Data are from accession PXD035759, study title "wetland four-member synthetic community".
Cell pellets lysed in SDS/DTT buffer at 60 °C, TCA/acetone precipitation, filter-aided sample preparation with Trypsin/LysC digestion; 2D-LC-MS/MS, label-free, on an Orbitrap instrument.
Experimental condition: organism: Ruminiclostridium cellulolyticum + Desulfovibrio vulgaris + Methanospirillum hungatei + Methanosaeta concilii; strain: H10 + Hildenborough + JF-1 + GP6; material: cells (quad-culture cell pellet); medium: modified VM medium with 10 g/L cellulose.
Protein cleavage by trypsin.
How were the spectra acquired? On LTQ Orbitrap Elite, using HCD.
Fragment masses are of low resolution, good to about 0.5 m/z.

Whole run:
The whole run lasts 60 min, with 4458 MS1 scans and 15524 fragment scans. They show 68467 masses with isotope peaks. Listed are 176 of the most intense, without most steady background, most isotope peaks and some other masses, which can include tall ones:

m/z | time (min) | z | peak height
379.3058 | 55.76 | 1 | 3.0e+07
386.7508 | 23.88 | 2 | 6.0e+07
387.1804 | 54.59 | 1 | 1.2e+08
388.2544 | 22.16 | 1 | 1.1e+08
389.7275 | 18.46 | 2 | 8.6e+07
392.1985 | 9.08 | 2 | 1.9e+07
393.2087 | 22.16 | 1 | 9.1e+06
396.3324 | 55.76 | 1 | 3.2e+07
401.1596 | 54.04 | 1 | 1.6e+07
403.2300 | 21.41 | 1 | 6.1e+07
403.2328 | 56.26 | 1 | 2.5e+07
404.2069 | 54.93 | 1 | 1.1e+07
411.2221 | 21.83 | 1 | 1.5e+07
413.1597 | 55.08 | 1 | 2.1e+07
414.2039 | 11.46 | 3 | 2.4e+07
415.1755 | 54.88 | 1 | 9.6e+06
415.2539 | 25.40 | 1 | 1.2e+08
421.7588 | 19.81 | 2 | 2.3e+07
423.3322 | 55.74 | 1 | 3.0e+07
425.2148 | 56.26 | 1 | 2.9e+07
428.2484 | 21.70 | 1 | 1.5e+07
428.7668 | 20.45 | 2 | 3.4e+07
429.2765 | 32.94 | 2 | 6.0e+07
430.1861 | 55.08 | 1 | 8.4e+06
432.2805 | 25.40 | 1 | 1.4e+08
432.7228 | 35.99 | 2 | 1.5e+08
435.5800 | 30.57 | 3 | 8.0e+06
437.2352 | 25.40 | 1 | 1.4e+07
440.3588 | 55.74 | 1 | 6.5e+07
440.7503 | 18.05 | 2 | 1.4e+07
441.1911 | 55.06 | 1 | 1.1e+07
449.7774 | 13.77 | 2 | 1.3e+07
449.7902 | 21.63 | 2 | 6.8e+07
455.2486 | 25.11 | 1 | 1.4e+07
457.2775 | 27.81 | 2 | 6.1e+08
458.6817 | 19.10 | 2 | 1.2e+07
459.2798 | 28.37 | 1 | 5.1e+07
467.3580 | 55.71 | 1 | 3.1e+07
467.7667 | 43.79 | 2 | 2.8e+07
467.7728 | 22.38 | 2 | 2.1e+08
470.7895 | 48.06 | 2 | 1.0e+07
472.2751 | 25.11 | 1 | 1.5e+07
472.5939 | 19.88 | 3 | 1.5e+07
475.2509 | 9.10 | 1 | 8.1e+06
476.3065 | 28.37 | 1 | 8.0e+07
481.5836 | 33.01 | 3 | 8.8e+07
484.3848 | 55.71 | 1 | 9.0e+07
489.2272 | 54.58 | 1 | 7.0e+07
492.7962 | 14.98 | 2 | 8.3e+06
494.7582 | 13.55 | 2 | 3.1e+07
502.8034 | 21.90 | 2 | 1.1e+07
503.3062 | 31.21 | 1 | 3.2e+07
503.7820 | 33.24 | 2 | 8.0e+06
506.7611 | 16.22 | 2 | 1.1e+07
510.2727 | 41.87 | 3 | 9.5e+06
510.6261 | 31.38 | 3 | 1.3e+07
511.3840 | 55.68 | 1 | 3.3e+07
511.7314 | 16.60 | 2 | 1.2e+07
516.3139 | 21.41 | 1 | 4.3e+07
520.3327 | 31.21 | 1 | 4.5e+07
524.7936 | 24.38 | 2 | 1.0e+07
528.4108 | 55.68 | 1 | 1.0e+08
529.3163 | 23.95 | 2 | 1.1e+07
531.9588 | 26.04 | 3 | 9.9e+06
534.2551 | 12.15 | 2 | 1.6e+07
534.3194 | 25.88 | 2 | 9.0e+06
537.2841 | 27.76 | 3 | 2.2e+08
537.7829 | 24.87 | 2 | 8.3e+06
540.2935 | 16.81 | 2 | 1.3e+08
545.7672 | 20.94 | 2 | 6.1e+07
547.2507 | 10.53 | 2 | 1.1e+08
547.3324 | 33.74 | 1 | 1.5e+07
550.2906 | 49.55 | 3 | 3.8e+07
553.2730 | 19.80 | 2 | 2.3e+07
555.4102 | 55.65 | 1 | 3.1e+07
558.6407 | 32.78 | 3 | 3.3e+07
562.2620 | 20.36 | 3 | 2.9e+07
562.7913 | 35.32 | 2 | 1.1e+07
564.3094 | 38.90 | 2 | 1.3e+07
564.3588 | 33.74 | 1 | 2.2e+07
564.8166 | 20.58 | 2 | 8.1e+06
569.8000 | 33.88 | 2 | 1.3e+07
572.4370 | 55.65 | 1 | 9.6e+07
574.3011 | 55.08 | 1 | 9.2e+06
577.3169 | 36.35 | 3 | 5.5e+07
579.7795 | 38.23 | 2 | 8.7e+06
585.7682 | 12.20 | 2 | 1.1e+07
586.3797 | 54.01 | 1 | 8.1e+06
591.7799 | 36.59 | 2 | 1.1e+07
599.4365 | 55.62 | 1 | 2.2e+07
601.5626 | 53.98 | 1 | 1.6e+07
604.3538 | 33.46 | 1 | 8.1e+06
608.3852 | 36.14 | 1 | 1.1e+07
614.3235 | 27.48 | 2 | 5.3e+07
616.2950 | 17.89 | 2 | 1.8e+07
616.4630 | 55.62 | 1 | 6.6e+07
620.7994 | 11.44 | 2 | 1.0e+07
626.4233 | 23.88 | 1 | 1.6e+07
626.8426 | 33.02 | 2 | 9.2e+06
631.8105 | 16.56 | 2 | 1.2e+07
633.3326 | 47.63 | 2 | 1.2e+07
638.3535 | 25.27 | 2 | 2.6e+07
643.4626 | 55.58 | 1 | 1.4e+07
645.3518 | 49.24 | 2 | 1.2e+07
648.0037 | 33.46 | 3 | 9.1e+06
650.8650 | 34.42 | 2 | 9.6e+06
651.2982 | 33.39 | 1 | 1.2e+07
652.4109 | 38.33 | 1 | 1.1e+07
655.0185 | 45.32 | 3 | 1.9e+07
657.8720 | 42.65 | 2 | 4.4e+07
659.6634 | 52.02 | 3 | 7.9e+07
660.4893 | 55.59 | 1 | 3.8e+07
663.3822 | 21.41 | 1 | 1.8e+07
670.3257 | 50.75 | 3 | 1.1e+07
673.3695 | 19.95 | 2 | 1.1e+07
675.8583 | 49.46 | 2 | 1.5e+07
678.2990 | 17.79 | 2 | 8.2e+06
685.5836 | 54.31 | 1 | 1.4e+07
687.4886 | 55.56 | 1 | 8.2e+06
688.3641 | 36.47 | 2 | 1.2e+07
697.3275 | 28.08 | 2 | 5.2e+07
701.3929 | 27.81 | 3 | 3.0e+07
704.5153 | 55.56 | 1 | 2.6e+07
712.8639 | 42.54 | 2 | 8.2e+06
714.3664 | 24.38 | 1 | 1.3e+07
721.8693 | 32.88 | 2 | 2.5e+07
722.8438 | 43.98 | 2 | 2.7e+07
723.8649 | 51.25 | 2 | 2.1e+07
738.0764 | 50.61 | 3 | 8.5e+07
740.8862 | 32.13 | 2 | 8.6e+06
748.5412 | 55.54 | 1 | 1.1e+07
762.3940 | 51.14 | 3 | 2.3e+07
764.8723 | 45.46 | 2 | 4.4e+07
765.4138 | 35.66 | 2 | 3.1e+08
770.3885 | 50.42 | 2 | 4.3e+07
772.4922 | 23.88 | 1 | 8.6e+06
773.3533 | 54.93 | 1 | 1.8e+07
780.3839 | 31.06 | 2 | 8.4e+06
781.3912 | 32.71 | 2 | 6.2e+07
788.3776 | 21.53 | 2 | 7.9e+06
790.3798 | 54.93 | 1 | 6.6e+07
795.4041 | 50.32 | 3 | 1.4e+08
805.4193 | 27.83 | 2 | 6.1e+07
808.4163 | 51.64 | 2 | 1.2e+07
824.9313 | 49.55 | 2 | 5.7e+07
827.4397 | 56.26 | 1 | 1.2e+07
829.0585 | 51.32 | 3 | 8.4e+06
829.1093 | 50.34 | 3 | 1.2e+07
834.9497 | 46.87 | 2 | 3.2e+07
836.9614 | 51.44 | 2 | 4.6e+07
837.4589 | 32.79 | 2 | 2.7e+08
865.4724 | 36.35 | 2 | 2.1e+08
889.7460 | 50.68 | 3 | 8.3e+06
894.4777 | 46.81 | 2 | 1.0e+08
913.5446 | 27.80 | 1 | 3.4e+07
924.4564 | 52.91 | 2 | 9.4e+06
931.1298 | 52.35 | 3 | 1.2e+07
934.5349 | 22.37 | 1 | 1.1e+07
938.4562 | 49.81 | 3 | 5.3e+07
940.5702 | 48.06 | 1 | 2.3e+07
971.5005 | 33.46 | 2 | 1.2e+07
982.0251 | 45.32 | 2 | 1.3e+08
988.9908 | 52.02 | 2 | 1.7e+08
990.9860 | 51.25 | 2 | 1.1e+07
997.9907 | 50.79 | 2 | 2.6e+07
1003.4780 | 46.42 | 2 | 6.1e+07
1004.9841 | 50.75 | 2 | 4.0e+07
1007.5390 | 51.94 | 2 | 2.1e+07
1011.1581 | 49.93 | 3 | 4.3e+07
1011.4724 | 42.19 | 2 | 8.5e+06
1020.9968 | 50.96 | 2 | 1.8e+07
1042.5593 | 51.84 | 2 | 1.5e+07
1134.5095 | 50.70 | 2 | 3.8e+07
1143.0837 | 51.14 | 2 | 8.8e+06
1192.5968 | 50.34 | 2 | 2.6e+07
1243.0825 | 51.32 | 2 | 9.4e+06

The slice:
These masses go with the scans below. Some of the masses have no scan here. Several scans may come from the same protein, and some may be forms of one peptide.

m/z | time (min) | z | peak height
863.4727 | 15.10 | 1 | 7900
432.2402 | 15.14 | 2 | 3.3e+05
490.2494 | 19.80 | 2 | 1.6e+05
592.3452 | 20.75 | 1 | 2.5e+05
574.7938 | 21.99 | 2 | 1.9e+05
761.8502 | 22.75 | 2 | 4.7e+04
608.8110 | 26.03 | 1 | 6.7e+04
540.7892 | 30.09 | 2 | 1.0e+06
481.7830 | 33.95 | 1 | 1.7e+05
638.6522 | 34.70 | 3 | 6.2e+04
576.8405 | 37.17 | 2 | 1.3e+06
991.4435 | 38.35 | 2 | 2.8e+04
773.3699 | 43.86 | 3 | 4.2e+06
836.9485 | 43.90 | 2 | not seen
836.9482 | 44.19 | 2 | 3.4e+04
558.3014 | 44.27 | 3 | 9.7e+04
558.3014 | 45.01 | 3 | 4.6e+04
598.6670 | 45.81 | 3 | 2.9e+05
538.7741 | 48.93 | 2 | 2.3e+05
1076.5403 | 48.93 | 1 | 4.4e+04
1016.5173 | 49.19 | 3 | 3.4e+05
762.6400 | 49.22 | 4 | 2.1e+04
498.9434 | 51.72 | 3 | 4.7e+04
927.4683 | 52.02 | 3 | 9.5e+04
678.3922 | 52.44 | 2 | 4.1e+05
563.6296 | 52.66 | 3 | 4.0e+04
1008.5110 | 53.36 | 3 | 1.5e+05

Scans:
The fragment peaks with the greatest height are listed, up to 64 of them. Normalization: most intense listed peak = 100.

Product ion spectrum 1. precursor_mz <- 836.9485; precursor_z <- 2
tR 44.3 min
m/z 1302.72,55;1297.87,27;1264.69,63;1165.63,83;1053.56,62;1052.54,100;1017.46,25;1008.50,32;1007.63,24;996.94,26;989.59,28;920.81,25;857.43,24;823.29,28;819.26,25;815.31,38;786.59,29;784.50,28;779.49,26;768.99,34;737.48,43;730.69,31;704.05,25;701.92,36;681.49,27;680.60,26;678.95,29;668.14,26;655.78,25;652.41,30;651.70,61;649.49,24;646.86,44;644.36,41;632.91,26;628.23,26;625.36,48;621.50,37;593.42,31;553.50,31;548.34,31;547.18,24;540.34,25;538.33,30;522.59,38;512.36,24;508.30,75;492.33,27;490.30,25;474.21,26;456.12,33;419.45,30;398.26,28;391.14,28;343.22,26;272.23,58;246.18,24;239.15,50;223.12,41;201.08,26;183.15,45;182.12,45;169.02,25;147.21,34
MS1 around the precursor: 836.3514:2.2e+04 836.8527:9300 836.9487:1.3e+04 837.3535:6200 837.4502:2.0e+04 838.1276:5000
Peak identities:
ion	m/z
y1 +K	147.21
y2 +V	246.18
y4 +EY	538.33
y6 +AQ	737.48
y9 +SEV	1052.54
y10 +I	1165.63
y11 +H	1302.72
y14++ +GLV	786.59
b3 +TGL	272.23
b5 +VH	508.30
b6 +I	621.50
b10	1007.63
b12 +QE	1264.69
b12++	632.91
b5-H2O	490.30
b10-H2O	989.59
a4	343.22
a6	593.42
y9 13C	1053.56
ID: TGLVHISEVAQEYVK
Reliability: almost certain
Other contenders: none

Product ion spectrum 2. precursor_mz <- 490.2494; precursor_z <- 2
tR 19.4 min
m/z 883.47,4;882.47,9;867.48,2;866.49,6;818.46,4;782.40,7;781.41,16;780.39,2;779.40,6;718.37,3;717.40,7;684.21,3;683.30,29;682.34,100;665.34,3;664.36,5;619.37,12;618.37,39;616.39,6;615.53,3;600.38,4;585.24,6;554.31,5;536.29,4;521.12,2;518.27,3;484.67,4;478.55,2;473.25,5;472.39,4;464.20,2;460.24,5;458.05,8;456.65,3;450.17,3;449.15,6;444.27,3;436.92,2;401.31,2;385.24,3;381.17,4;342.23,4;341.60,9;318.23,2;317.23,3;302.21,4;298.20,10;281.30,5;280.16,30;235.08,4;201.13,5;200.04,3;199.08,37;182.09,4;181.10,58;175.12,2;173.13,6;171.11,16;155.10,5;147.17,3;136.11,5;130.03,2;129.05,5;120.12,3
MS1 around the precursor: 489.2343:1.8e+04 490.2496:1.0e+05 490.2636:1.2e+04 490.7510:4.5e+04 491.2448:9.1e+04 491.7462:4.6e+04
Peak identities:
ion	m/z
y1 +K	147.17
y3 +M(ox)S	381.17
y5 +GF	585.24
y6 +P	682.34
y6++	341.60
y7 +V	781.41
y8 +T	882.47
b2 +PT	199.08
b3 +V	298.20
y6-H2O	664.36
b2-H2O	181.10
b3-H2O	280.16
a2	171.11
F immonium	120.12
y6 13C	683.30
y7 13C	782.40
y8 13C	883.47
ID: PTVPGFM(ox)SK
Reliability: almost certain
Other contenders: none

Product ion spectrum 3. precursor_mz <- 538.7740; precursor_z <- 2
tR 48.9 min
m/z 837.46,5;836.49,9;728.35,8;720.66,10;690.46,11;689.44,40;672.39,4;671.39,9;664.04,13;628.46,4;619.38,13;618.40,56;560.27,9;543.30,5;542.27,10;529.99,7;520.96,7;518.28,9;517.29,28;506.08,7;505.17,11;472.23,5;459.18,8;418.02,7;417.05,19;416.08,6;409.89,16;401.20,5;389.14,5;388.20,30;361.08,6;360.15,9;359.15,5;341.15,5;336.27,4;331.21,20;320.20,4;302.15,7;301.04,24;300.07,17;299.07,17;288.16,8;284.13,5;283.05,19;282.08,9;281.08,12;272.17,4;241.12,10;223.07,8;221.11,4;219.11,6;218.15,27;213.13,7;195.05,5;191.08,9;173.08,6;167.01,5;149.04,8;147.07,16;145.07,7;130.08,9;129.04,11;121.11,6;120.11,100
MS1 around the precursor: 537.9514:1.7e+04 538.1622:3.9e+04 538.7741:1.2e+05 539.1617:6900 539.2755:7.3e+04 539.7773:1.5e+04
Peak identities:
ion	m/z
y1 +K	147.07
y2 +A	218.15
y3 +I	331.21
y4 +W	517.29
y5 +T	618.40
y6 +A	689.44
y7 +F	836.49
b2 +(pyro)-QE	241.12
b3 +F	388.20
b4 +A	459.18
b5 +T	560.27
y6-H2O	671.39
b2-H2O	223.07
b5-H2O	542.27
b6-H2O	728.35
a2	213.13
a3	360.15
parent-H2O++	529.99
F immonium	120.11
b3 13C	389.14
y4 13C	518.28
y5 13C	619.38
y6 13C	690.46
y7 13C	837.46
ID: (pyro)-QEFATWIAK
Reliability: almost certain
Other contenders: none

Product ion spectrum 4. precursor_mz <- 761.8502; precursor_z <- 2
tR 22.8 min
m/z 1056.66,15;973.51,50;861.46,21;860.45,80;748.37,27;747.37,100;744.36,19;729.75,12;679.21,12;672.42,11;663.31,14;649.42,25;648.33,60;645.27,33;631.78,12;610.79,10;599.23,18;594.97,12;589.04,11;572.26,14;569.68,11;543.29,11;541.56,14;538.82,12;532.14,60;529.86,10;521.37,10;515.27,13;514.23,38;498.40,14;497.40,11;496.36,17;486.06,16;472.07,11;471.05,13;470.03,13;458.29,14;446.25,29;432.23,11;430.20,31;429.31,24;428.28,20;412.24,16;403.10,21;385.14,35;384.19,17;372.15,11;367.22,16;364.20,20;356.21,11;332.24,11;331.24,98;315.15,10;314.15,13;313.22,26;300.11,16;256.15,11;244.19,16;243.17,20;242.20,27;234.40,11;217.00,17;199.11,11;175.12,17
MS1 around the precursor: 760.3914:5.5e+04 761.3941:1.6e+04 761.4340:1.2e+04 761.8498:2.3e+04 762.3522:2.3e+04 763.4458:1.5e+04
Peak identities:
ion	m/z
y3 +PSK	331.24
y4 +D	446.25
y6 +SD	648.33
y7 +V	747.37
y8 +I	860.45
y9 +L	973.51
b4	403.10
b6 +M(ox)L	663.31
y3-H2O	313.22
y4-H2O	428.28
y5-H2O	543.29
b3-H2O	256.15
b4-H2O	385.14
b5-H2O	532.14
b6-H2O	645.27
y6 13C	649.42
y7 13C	748.37
y8 13C	861.46
ID: EGSEM(ox)LIVSDDPSK
Reliability: almost certain
Other contenders: none

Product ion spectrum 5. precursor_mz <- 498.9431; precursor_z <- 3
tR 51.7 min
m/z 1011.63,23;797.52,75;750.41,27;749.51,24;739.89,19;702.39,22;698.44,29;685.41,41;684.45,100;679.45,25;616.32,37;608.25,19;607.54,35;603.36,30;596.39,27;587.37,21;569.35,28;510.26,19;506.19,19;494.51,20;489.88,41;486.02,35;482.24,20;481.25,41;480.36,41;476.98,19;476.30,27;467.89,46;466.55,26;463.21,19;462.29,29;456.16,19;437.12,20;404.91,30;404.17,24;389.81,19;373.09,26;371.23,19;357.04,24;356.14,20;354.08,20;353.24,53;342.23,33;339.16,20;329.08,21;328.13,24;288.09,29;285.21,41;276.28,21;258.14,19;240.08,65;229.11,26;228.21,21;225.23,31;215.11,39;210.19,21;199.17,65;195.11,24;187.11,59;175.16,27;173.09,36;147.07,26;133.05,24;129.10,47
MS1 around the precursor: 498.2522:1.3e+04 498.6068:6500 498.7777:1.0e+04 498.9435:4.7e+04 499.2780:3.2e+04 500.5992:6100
Peak identities: -
ID: no reliable match

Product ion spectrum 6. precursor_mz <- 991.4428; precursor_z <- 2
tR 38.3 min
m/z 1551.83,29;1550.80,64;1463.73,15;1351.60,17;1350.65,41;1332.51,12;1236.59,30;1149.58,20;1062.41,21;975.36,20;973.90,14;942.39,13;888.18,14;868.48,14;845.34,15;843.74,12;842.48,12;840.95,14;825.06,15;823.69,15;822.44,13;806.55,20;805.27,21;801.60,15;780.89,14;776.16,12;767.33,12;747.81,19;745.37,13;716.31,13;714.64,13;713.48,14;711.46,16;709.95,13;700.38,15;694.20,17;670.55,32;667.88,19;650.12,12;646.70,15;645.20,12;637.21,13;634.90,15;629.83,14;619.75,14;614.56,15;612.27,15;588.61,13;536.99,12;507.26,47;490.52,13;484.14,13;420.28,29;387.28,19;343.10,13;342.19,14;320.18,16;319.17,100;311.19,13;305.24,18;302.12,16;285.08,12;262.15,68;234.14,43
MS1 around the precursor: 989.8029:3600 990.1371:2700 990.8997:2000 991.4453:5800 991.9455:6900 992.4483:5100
Peak identities:
ion	m/z
y3 +GTK	305.24
y4 +N(deam)	420.28
y5 +S	507.26
y6 +Y	670.55
y9 +SSM	975.36
y10 +S	1062.41
y11 +S	1149.58
y12 +S	1236.59
y13 +N	1350.65
y14 +L	1463.73
y15 +S	1550.80
y15++	776.16
b2 +NF	262.15
b3 +G	319.17
b3-NH3	302.12
a2	234.14
y13 13C	1351.60
y15 13C	1551.83
ID: NFGISLNSSSSSMYSN(deam)GTK
Reliability: almost certain
Other contenders: none

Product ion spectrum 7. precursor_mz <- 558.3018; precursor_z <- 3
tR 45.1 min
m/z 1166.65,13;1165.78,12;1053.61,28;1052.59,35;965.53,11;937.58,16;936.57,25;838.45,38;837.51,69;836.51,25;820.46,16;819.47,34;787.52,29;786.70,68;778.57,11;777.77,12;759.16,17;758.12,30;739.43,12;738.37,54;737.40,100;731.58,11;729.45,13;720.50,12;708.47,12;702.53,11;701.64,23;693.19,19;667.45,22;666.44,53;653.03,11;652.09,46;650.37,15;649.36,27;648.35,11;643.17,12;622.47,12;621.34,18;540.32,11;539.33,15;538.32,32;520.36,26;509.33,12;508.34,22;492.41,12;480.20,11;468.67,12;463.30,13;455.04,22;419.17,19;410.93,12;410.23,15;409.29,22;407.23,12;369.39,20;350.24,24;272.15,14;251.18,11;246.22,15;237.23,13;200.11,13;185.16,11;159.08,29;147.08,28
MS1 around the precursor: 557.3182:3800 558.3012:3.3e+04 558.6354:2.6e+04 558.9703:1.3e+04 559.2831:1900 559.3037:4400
Same neutral mass as scan 1, in a different charge state. The peaks in common include scan 1's b6, y1, y2, y4, y6, y9, y10 and y14++.
Peak identities:
ion	m/z
y1 +K	147.08
y2 +V	246.22
y3 +Y	409.29
y4 +E	538.32
y5 +Q	666.44
y6 +A	737.40
y6++	369.39
y7 +V	836.51
y8 +E	965.53
y9 +S	1052.59
y10 +I	1165.78
y11++ +H	652.09
y12++ +V	701.64
y13++ +L	758.12
y14++ +G	786.70
b2 +TG	159.08
b3 +L	272.15
b5 +VH	508.34
b6 +I	621.34
b7 +S	708.47
b8 +E	837.51
b9 +V	936.57
y4-H2O	520.36
y5-H2O	648.35
y5-NH3	649.36
b8++ or y7++	419.17
b8-H2O or y7-NH3	819.47
y5-NH3 13C	650.37
y5 13C	667.45
y6 13C	738.37
b8 13C	838.45
b9 13C	937.58
y9 13C	1053.61
ID: TGLVHISEVAQEYVK
Reliability: almost certain
Other contenders: none

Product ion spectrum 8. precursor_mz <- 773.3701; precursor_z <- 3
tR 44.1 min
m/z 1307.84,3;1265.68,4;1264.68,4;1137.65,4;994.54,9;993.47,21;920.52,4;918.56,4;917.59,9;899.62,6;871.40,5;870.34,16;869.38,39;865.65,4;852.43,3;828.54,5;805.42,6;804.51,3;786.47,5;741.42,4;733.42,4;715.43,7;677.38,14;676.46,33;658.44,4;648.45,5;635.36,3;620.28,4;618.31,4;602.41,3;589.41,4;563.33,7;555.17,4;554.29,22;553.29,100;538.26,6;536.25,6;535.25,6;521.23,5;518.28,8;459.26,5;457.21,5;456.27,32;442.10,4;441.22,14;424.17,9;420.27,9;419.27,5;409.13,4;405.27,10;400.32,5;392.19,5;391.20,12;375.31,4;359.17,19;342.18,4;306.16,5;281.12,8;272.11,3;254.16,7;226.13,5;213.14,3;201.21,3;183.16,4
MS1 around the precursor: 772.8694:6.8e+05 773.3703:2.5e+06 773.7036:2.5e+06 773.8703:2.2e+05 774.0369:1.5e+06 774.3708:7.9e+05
Peak identities: -
ID: unassigned

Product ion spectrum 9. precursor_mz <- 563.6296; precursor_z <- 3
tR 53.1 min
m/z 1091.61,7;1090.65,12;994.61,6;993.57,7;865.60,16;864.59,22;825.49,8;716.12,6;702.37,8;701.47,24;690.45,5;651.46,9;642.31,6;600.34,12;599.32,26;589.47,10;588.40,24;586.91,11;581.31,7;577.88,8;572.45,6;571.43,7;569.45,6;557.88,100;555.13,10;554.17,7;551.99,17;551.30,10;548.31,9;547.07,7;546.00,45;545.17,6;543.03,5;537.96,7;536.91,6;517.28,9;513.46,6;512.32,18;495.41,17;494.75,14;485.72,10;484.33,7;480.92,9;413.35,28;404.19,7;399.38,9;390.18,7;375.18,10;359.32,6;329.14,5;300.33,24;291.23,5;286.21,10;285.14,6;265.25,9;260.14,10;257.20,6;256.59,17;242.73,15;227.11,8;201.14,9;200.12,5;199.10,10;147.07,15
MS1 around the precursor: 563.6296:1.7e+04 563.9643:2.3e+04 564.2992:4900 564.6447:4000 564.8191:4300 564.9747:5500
Peak identities:
ion	m/z
y1 +K	147.07
y2 +L	260.14
y4 +EQ	517.28
y5 +A	588.40
y6 +L	701.47
y7 +Y	864.59
y8 +E	993.57
y9 +P	1090.65
y9++	546.00
b3 +RAF	375.18
b4 +H	512.32
b4++	256.59
b5 +S	599.32
b5++	300.33
b7 +PE	825.49
b7++	413.35
b8++ +Y	494.75
b9++ +L	551.30
b10++ +A	586.91
b11++ +E	651.46
y9-H2O++	536.91
b5-H2O	581.31
b7-H2O++	404.19
b10-H2O++	577.88
b11-H2O++	642.31
a4	484.33
parent-H2O+++	557.88
b4 13C	513.46
b5 13C	600.34
y6 13C	702.37
y7 13C	865.60
y9 13C	1091.61
ID: RAFHSPEYLAEQLK
Reliability: almost certain
Other contenders: none

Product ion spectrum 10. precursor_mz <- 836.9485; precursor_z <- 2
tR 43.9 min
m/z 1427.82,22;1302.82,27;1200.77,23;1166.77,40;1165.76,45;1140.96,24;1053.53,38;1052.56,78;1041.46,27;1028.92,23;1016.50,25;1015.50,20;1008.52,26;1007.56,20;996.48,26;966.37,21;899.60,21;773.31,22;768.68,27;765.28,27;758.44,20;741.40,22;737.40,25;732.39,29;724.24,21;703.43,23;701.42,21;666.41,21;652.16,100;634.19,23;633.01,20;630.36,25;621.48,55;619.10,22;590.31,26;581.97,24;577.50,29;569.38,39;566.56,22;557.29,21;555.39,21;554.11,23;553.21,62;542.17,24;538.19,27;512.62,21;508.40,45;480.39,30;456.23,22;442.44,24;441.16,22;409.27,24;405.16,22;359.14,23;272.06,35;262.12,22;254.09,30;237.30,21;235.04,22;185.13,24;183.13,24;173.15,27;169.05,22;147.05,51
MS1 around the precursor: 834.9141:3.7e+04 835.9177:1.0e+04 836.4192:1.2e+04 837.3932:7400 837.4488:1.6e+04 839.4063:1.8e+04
Same precursor as scan 1 and at about the same time. Shared peaks include scan 1's b10, b12++, y1, y4, y6, y9, y10 and y11.
Peak identities:
ion	m/z
y1 +K	147.05
y3 +YV	409.27
y4 +E	538.19
y5 +Q	666.41
y6 +A	737.40
y9 +SEV	1052.56
y10 +I	1165.76
y11 +H	1302.82
y11++	652.16
y12++ +V	701.42
b3 +TGL	272.06
b5 +VH	508.40
b6 +I	621.48
b10	1007.56
b12++ +QE	633.01
b13 +Y	1427.82
b3-H2O	254.09
a5	480.39
y9 13C	1053.53
y10 13C	1166.77
ID: TGLVHISEVAQEYVK
Reliability: almost certain
Other contenders: none

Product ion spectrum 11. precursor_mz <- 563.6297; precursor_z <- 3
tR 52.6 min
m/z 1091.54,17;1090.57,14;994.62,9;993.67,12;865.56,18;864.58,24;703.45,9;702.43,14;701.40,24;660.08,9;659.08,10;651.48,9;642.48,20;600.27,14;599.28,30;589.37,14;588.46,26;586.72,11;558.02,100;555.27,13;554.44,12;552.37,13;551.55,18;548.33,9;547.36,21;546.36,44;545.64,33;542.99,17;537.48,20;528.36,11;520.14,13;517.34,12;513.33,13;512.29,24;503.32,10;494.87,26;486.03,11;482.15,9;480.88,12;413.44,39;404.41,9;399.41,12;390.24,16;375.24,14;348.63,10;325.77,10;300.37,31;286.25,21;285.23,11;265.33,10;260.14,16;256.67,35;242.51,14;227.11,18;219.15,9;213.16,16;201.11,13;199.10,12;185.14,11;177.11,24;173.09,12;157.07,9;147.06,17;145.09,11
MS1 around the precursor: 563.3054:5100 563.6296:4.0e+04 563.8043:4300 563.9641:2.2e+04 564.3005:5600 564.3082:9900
The same precursor as scan 9. The peaks in common include scan 9's y2, y4, y5, y6, y7, y8, y9 and y9++.
Peak identities:
ion	m/z
y1 +K	147.06
y2 +L	260.14
y4 +EQ	517.34
y5 +A	588.46
y6 +L	701.40
y7 +Y	864.58
y8 +E	993.67
y9 +P	1090.57
y9++	545.64
b3 +RAF	375.24
b4 +H	512.29
b4++	256.67
b5 +S	599.28
b5++	300.37
b7++ +PE	413.44
b8++ +Y	494.87
b9++ +L	551.55
b10++ +A	586.72
b11++ +E	651.48
b11-H2O++	642.48
parent-H2O+++	558.02
b5 13C	600.27
y6 13C	702.43
y8 13C	994.62
ID: RAFHSPEYLAEQLK
Reliability: almost certain
Other contenders: none

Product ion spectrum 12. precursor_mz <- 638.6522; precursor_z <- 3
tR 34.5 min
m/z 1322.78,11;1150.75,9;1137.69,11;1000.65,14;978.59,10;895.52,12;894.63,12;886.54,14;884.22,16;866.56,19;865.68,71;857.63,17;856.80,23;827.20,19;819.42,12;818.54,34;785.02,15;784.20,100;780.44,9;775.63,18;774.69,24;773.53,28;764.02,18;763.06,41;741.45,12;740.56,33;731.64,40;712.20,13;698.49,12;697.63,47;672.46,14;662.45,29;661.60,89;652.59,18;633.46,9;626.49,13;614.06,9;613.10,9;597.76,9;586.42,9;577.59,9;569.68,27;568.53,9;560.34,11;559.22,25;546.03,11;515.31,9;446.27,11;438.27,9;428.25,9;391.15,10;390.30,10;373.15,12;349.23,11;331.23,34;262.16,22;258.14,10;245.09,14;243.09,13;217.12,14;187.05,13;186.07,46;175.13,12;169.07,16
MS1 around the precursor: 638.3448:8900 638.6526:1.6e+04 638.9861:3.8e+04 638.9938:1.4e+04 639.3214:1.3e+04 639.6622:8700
Peak identities:
ion	m/z
y3 +YKK	438.27
y5 +TL	652.59
y6 +Q	780.44
y7 +N	894.63
y10++ +DLE	626.49
y11 +A	1322.78
y11++	661.60
y12++ +A	697.63
y13++ +M	763.06
y14++ +Q	827.20
y15++ +N	884.22
b2 +FN	262.16
b3 +Q	390.30
b8++	446.27
y2-NH3	258.14
b2-NH3	245.09
b3-NH3	373.15
ID: FNQMAADLENQTLYKK
Reliability: almost certain
Other contenders: none

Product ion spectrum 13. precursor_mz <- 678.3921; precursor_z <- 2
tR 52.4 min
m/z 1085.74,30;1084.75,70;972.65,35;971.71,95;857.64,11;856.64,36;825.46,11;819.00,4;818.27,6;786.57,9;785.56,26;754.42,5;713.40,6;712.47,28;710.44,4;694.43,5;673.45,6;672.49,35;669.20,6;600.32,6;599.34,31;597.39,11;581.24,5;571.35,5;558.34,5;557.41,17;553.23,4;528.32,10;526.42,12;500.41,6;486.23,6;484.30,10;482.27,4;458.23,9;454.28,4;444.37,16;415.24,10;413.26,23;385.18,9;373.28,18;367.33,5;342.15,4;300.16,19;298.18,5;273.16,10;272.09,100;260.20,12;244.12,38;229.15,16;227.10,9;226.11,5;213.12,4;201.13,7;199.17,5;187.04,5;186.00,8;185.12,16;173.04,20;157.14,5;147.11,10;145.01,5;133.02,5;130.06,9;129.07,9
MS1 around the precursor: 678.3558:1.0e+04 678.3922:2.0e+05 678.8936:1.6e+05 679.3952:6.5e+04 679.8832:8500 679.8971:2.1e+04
Peak identities:
ion	m/z
y1 +K	147.11
y2 +L	260.20
y3 +L	373.28
y4 +A	444.37
y5 +L	557.41
y6 +D	672.49
y7 +I	785.56
y8 +A	856.64
y9 +D	971.71
y10 +I	1084.75
b2 +DG	173.04
b3 +V	272.09
b4 +I	385.18
b5 +D	500.41
b6 +A	571.35
y1-H2O	129.07
b4-H2O	367.33
b5-H2O	482.27
b6-H2O	553.23
a2	145.01
a3	244.12
y5 13C	558.34
y6 13C	673.45
y7 13C	786.57
y8 13C	857.64
y9 13C	972.65
y10 13C	1085.74
ID: DGVIDAIDLALLK
Reliability: almost certain
Other contenders: none

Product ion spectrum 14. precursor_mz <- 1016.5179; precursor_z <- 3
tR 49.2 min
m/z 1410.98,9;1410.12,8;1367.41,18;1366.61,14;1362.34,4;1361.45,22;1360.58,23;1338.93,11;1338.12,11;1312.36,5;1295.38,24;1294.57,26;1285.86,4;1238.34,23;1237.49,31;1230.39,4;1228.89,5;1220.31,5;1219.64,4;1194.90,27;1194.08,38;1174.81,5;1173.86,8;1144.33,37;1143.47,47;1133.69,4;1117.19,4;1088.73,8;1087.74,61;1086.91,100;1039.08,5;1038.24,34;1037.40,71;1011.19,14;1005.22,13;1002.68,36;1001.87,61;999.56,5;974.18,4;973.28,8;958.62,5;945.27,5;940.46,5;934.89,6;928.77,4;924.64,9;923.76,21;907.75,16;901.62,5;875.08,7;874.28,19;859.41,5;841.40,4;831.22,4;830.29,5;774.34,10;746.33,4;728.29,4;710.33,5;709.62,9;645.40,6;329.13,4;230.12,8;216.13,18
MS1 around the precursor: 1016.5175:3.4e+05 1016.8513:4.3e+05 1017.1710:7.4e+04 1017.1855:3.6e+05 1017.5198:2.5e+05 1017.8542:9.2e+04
Peak identities:
ion	m/z
y10	1133.69
y12++ +QR	709.62
y13++ +E	774.34
y15++ +SI	874.28
y16++ +V	923.76
y17++ +V	973.28
y18++ +G	1001.87
y19++ +A	1037.40
y20++ +V	1086.91
y21++ +I	1143.47
y22++ +T	1194.08
y23++ +S	1237.49
y24++ +N	1294.57
y25++ +S	1338.12
y26++ +G	1366.61
y27+++ +S	940.46
b2 +DN	230.12
b8-NH3	746.33
b9-NH3	859.41
ID: DNSGSNSTIVAGVVSIEQRPGTEAVQLYR
Reliability: almost certain
Other contenders: none

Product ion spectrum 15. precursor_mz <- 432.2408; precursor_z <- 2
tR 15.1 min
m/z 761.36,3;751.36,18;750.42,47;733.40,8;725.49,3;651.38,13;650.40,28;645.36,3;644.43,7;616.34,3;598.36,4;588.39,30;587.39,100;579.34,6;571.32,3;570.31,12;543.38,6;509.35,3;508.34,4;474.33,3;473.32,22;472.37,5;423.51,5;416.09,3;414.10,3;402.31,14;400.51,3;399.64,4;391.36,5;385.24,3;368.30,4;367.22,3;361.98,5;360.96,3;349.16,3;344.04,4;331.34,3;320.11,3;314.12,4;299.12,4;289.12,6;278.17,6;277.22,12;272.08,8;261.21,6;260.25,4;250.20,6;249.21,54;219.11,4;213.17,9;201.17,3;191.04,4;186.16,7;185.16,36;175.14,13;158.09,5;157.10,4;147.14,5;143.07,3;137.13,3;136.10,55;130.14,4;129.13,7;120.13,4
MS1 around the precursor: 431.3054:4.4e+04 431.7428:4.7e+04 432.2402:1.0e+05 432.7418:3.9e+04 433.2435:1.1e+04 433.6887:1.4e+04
Peak identities:
ion	m/z
y1 +R	175.14
y2 +N	289.12
y3 +L	402.31
y4 +A	473.32
y5 +N	587.39
y6 +Y	750.42
b2 +IY	277.22
b3 +N	391.36
y1-H2O	157.10
y1-NH3	158.09
y3-NH3	385.24
y5-NH3	570.31
y6-NH3	733.40
a2	249.21
Y immonium	136.10
y4 13C	474.33
y5-NH3 13C	571.32
y5 13C	588.39
y6 13C	751.36
ID: IYNALNR
Reliability: almost certain
Other contenders: none

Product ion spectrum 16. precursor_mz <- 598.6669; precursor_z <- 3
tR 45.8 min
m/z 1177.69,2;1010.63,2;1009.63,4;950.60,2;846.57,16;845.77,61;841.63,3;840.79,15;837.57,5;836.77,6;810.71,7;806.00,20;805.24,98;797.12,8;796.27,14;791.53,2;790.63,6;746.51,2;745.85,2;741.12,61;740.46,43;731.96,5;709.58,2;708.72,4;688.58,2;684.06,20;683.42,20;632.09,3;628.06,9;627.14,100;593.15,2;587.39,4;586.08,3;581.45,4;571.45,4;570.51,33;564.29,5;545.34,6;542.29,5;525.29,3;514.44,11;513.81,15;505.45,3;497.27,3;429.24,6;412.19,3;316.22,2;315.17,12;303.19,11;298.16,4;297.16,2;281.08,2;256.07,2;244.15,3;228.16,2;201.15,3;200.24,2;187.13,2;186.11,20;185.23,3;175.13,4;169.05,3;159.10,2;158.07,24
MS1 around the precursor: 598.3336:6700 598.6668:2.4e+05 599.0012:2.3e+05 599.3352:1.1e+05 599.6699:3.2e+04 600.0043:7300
Peak identities:
ion	m/z
y1 +R	175.13
y2 +Q	303.19
y4 +LE	545.34
y8++	513.81
y9++ +L	570.51
y10++ +I	627.14
y11++ +I	683.42
y12++ +N	740.46
y13++ +E	805.24
y14++ +A	840.79
b2 +NA	186.11
b3 +E	315.17
b4 +N	429.24
b5 +I	542.29
b14++	810.71
y13-H2O++	796.27
b2-NH3	169.05
b3-H2O	297.16
b3-NH3	298.16
b4-NH3	412.19
b5-NH3	525.29
ID: NAENIILPLRDLEQR
Reliability: almost certain
Other contenders: none

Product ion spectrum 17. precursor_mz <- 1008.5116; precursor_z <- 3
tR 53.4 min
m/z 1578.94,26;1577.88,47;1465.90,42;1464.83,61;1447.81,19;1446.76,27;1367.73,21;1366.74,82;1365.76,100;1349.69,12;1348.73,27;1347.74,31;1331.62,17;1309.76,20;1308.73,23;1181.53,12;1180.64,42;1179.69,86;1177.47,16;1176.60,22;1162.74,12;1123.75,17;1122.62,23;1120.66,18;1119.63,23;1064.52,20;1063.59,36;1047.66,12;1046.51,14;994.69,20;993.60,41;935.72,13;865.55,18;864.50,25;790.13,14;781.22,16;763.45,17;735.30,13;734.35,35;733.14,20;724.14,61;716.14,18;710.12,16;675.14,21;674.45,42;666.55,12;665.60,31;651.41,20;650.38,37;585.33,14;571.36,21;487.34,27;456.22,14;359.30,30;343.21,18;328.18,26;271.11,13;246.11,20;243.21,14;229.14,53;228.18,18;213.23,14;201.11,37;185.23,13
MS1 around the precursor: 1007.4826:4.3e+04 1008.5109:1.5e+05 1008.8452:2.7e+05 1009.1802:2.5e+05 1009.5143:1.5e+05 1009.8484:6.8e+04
Peak identities:
ion	m/z
y2 +VK	246.11
y3 +L	359.30
y4 +Q	487.34
y5 +Y	650.38
y6 +L	763.45
y7 +T	864.50
y8 +E	993.60
y9 +E	1122.62
y10 +G	1179.69
y11 +E	1308.73
y12 +G	1365.76
y13 +V	1464.83
y13++	733.14
y14 +I	1577.88
b2 +DI	229.14
b3 +V	328.18
b4 +Q	456.22
b5 +D	571.36
b6 +Y	734.35
b9 +SNQ	1063.59
b10 +I	1176.60
b12 +NG	1347.74
b12++	674.45
b13 +V	1446.76
b13++	724.14
y2-H2O	228.18
y10-NH3	1162.74
b9-NH3	1046.51
a2	201.11
y5 13C	651.41
b6 13C	735.30
y7 13C	865.55
y8 13C	994.69
b9-NH3 13C	1047.66
b9 13C	1064.52
y9 13C	1123.75
b10 13C	1177.47
y10 13C	1180.64
y11 13C	1309.76
y12 13C	1366.74
b13 13C	1447.81
y13 13C	1465.90
y14 13C	1578.94
ID: DIVQDYSNQINGVIVGEGEETLYQLVK
Reliability: almost certain
Other contenders: none

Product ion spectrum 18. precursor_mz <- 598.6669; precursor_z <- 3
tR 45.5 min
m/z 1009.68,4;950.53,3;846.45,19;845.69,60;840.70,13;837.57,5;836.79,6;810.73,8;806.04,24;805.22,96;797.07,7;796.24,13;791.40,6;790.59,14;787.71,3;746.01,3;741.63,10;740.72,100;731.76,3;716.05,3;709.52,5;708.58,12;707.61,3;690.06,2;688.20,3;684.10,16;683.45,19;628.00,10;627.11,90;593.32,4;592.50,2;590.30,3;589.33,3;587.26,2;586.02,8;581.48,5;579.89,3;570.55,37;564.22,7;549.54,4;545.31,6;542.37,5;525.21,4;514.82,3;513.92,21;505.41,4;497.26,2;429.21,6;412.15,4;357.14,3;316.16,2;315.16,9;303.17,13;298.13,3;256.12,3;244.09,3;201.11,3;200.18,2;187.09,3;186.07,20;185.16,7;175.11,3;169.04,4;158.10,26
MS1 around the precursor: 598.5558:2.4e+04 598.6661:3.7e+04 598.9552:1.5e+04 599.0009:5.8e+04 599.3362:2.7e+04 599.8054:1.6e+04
The same precursor as scan 16 and at about the same time. The peaks in common include scan 16's y4, y8++, y9++, y10++, y11++, y12++, y13++ and y14++.
Peak identities:
ion	m/z
y1 +R	175.11
y2 +Q	303.17
y4 +LE	545.31
y8++	513.92
y9++ +L	570.55
y10++ +I	627.11
y11++ +I	683.45
y12++ +N	740.72
y13++ +E	805.22
y14++ +A	840.70
b2 +NA	186.07
b3 +E	315.16
b4 +N	429.21
b5 +I	542.37
b2-NH3	169.04
b3-NH3	298.13
b4-NH3	412.15
b5-NH3	525.21
a2 or y1-NH3	158.10
ID: NAENIILPLRDLEQR
Reliability: almost certain
Other contenders: none

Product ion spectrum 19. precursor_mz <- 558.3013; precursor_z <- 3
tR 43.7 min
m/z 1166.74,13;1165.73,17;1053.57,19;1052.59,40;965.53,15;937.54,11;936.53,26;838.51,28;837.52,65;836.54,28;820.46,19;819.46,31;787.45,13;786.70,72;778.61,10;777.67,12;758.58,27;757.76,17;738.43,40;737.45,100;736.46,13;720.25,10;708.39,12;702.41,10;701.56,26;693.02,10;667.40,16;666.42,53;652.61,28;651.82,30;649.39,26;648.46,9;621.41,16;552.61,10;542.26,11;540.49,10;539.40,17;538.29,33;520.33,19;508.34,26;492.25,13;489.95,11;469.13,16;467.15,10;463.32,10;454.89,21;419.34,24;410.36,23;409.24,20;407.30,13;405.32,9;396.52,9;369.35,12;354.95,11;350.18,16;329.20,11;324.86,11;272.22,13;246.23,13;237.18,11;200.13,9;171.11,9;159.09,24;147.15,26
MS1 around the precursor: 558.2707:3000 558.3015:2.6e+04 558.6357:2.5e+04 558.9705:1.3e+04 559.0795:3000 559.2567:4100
The same neutral mass as scan 1, at another charge. Shared peaks include scan 1's b6, y1, y2, y4, y6, y9, y10 and y14++.
Peak identities:
ion	m/z
y1 +K	147.15
y2 +V	246.23
y3 +Y	409.24
y4 +E	538.29
y5 +Q	666.42
y6 +A	737.45
y6++	369.35
y7 +V	836.54
y8 +E	965.53
y9 +S	1052.59
y10 +I	1165.73
y11++ +H	651.82
y12++ +V	701.56
y14++ +GL	786.70
b2 +TG	159.09
b3 +L	272.22
b5 +VH	508.34
b6 +I	621.41
b7 +S	708.39
b7++	354.95
b8 +E	837.52
b9 +V	936.53
b9++	469.13
y4-H2O	520.33
y5-NH3	649.39
b8-H2O or y7-NH3	819.46
parent-H2O+++	552.61
y5 13C	667.40
y6 13C	738.43
b8 13C	838.51
b9 13C	937.54
y9 13C	1053.57
y10 13C	1166.74
ID: TGLVHISEVAQEYVK
Reliability: almost certain
Other contenders: none

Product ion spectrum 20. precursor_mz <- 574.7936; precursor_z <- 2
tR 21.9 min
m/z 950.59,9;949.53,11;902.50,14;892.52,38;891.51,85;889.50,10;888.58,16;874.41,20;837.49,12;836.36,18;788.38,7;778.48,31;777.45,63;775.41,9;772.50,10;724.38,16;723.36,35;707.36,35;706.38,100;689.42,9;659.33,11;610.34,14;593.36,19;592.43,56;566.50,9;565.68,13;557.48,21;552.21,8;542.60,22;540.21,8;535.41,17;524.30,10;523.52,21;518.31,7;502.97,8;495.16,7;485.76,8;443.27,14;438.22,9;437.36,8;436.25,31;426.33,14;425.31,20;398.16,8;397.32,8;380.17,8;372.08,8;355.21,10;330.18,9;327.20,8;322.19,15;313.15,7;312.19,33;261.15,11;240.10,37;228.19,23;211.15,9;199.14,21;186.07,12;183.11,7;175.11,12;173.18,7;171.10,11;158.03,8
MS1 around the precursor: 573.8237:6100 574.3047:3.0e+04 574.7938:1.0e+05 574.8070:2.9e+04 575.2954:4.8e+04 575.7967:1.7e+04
Peak identities:
ion	m/z
y1 +R	175.11
y2 +F	322.19
y3 +N	436.25
y4 +V	535.41
y5 +G	592.43
y6 +N	706.38
y7 +A	777.45
y8 +N	891.51
y9++ +I	502.97
b5	443.27
y4-NH3	518.31
y6-NH3	689.42
b3-H2O	240.10
b4-NH3	355.21
b5-H2O	425.31
b6-NH3	540.21
y3 13C	437.36
y5 13C	593.36
y6 13C	707.36
y7 13C	778.48
y8 13C	892.52
ID: GSINANGVNFR
Reliability: almost certain
Other contenders: none

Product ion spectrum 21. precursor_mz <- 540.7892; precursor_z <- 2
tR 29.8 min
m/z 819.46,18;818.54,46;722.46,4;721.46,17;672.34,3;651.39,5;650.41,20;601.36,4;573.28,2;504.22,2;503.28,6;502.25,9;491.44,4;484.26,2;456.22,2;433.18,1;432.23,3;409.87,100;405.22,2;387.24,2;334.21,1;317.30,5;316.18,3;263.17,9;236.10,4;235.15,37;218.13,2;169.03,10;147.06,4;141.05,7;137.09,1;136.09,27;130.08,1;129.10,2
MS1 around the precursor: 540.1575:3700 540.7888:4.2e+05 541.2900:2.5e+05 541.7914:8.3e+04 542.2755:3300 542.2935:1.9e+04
Peak identities:
ion	m/z
y1 +K	147.06
y2 +A	218.13
y3 +V	317.30
y4 +D	432.23
y6 +FA	650.41
y7 +A	721.46
y8 +P	818.54
y8++	409.87
y9++ +Y	491.44
b2 +VY	263.17
y1-H2O	129.10
a2	235.15
Y immonium	136.09
y6 13C	651.39
y7 13C	722.46
y8 13C	819.46
ID: VYPAFADVAK
Reliability: almost certain
Other contenders: none

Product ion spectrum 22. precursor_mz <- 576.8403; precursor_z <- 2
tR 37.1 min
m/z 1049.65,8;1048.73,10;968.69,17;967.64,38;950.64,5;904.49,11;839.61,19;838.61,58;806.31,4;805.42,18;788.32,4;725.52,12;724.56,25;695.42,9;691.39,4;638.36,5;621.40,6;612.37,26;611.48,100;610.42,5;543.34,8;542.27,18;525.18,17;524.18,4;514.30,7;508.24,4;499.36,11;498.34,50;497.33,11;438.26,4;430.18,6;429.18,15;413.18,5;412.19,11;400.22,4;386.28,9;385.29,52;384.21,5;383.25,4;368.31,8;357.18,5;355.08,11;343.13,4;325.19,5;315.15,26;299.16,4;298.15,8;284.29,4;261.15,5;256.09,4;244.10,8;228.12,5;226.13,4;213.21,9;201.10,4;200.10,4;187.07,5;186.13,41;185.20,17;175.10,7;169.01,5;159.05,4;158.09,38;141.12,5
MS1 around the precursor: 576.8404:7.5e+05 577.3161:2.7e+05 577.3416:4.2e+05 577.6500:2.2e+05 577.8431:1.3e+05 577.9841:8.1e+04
Relative to scan 16, the neutral mass is about 641.31 Da lighter. Recurring here: scan 16's b2, b3, b4, b5 and y1.
Peak identities:
ion	m/z
y1 +R	175.10
y3 +PL	385.29
y4 +L	498.34
y5 +I	611.48
y6 +I	724.56
y7 +N	838.61
y8 +E	967.64
b2 +NA	186.13
b3 +E	315.15
b4 +N	429.18
b5 +I	542.27
y3-NH3	368.31
b2-NH3	169.01
b3-NH3	298.15
b4-NH3	412.19
b5-H2O	524.18
b5-NH3	525.18
b6-NH3	638.36
a2	158.09
a5	514.30
y3 13C	386.28
b4 13C	430.18
y4 13C	499.36
b5 13C	543.34
y5 13C	612.37
y6 13C	725.52
y7 13C	839.61
y8 13C	968.69
ID: NAENIILPLR
Reliability: almost certain
Other contenders: none

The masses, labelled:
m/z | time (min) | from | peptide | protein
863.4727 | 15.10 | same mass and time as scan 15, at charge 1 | IYNALNR | Probable pectate lyase C (B8I2L4)
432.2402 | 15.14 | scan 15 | IYNALNR | Probable pectate lyase C (B8I2L4)
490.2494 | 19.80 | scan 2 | PTVPGFM(ox)SK | Radical SAM domain protein (B8I9E8)
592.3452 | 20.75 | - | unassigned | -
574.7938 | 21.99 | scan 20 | GSINANGVNFR | NLP/P60 protein (B8I3G1)
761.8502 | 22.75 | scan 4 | EGSEM(ox)LIVSDDPSK | ppaC
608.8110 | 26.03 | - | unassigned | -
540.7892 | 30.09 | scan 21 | VYPAFADVAK | Rubrerythrin (B8I8N2)
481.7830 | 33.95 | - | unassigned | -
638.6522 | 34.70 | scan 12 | FNQMAADLENQTLYKK | Rubrerythrin (B8I8N2)
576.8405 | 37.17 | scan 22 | NAENIILPLR | SLH domain-containing protein (B8I595)
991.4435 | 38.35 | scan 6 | NFGISLNSSSSSMYSN(deam)GTK | NLP/P60 protein (B8I3G1)
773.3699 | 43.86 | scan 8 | unassigned | -
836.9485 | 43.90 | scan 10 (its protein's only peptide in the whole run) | TGLVHISEVAQEYVK | RNA binding S1 domain protein (B8I046) (rests on one peptide)
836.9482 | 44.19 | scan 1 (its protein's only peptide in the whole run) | TGLVHISEVAQEYVK | RNA binding S1 domain protein (B8I046) (rests on one peptide)
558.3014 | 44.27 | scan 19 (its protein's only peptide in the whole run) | TGLVHISEVAQEYVK | RNA binding S1 domain protein (B8I046) (rests on one peptide)
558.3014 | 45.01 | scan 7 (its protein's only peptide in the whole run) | TGLVHISEVAQEYVK | RNA binding S1 domain protein (B8I046) (rests on one peptide)
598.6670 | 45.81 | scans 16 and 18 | NAENIILPLRDLEQR | SLH domain-containing protein (B8I595)
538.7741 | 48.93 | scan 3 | (pyro)-QEFATWIAK | SLH domain-containing protein (B8I595)
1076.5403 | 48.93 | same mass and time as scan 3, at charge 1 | (pyro)-QEFATWIAK | SLH domain-containing protein (B8I595)
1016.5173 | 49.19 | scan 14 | DNSGSNSTIVAGVVSIEQRPGTEAVQLYR | SLH domain-containing protein (B8I595)
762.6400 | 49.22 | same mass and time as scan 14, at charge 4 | DNSGSNSTIVAGVVSIEQRPGTEAVQLYR | SLH domain-containing protein (B8I595)
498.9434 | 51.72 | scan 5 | unassigned | -
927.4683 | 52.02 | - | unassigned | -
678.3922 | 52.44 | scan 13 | DGVIDAIDLALLK | Probable pectate lyase C (B8I2L4)
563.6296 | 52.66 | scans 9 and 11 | RAFHSPEYLAEQLK | Radical SAM domain protein (B8I9E8)
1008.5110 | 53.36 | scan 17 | DIVQDYSNQINGVIVGEGEETLYQLVK | Radical SAM domain protein (B8I9E8)

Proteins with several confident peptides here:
- Scans 2, 9, 11 and 17: 3 peptides of Radical SAM domain protein (Ccel_1046, B8I9E8). These scans cover residues 120-146, 156-164 and 238-251 of its 490 residues.
- Scans 3, 14, 16, 18 and 22: 4 peptides of SLH domain-containing protein (Ccel_0288, B8I595). These scans cover residues 182-190, 255-269 and 695-723 of its 906 residues.
- Scans 6 and 20: 2 peptides of NLP/P60 protein (Ccel_1956, B8I3G1). These scans cover residues 93-103 and 212-230 of its 296 residues.
- Scans 12 and 21: 2 peptides of Rubrerythrin (Ccel_0893, B8I8N2). These scans cover residues 106-115 and 140-155 of its 194 residues.
- Scans 13 and 15: 2 peptides of Probable pectate lyase C (Ccel_1656, B8I2L4). These scans cover residues 528-534 and 932-944 of its 951 residues.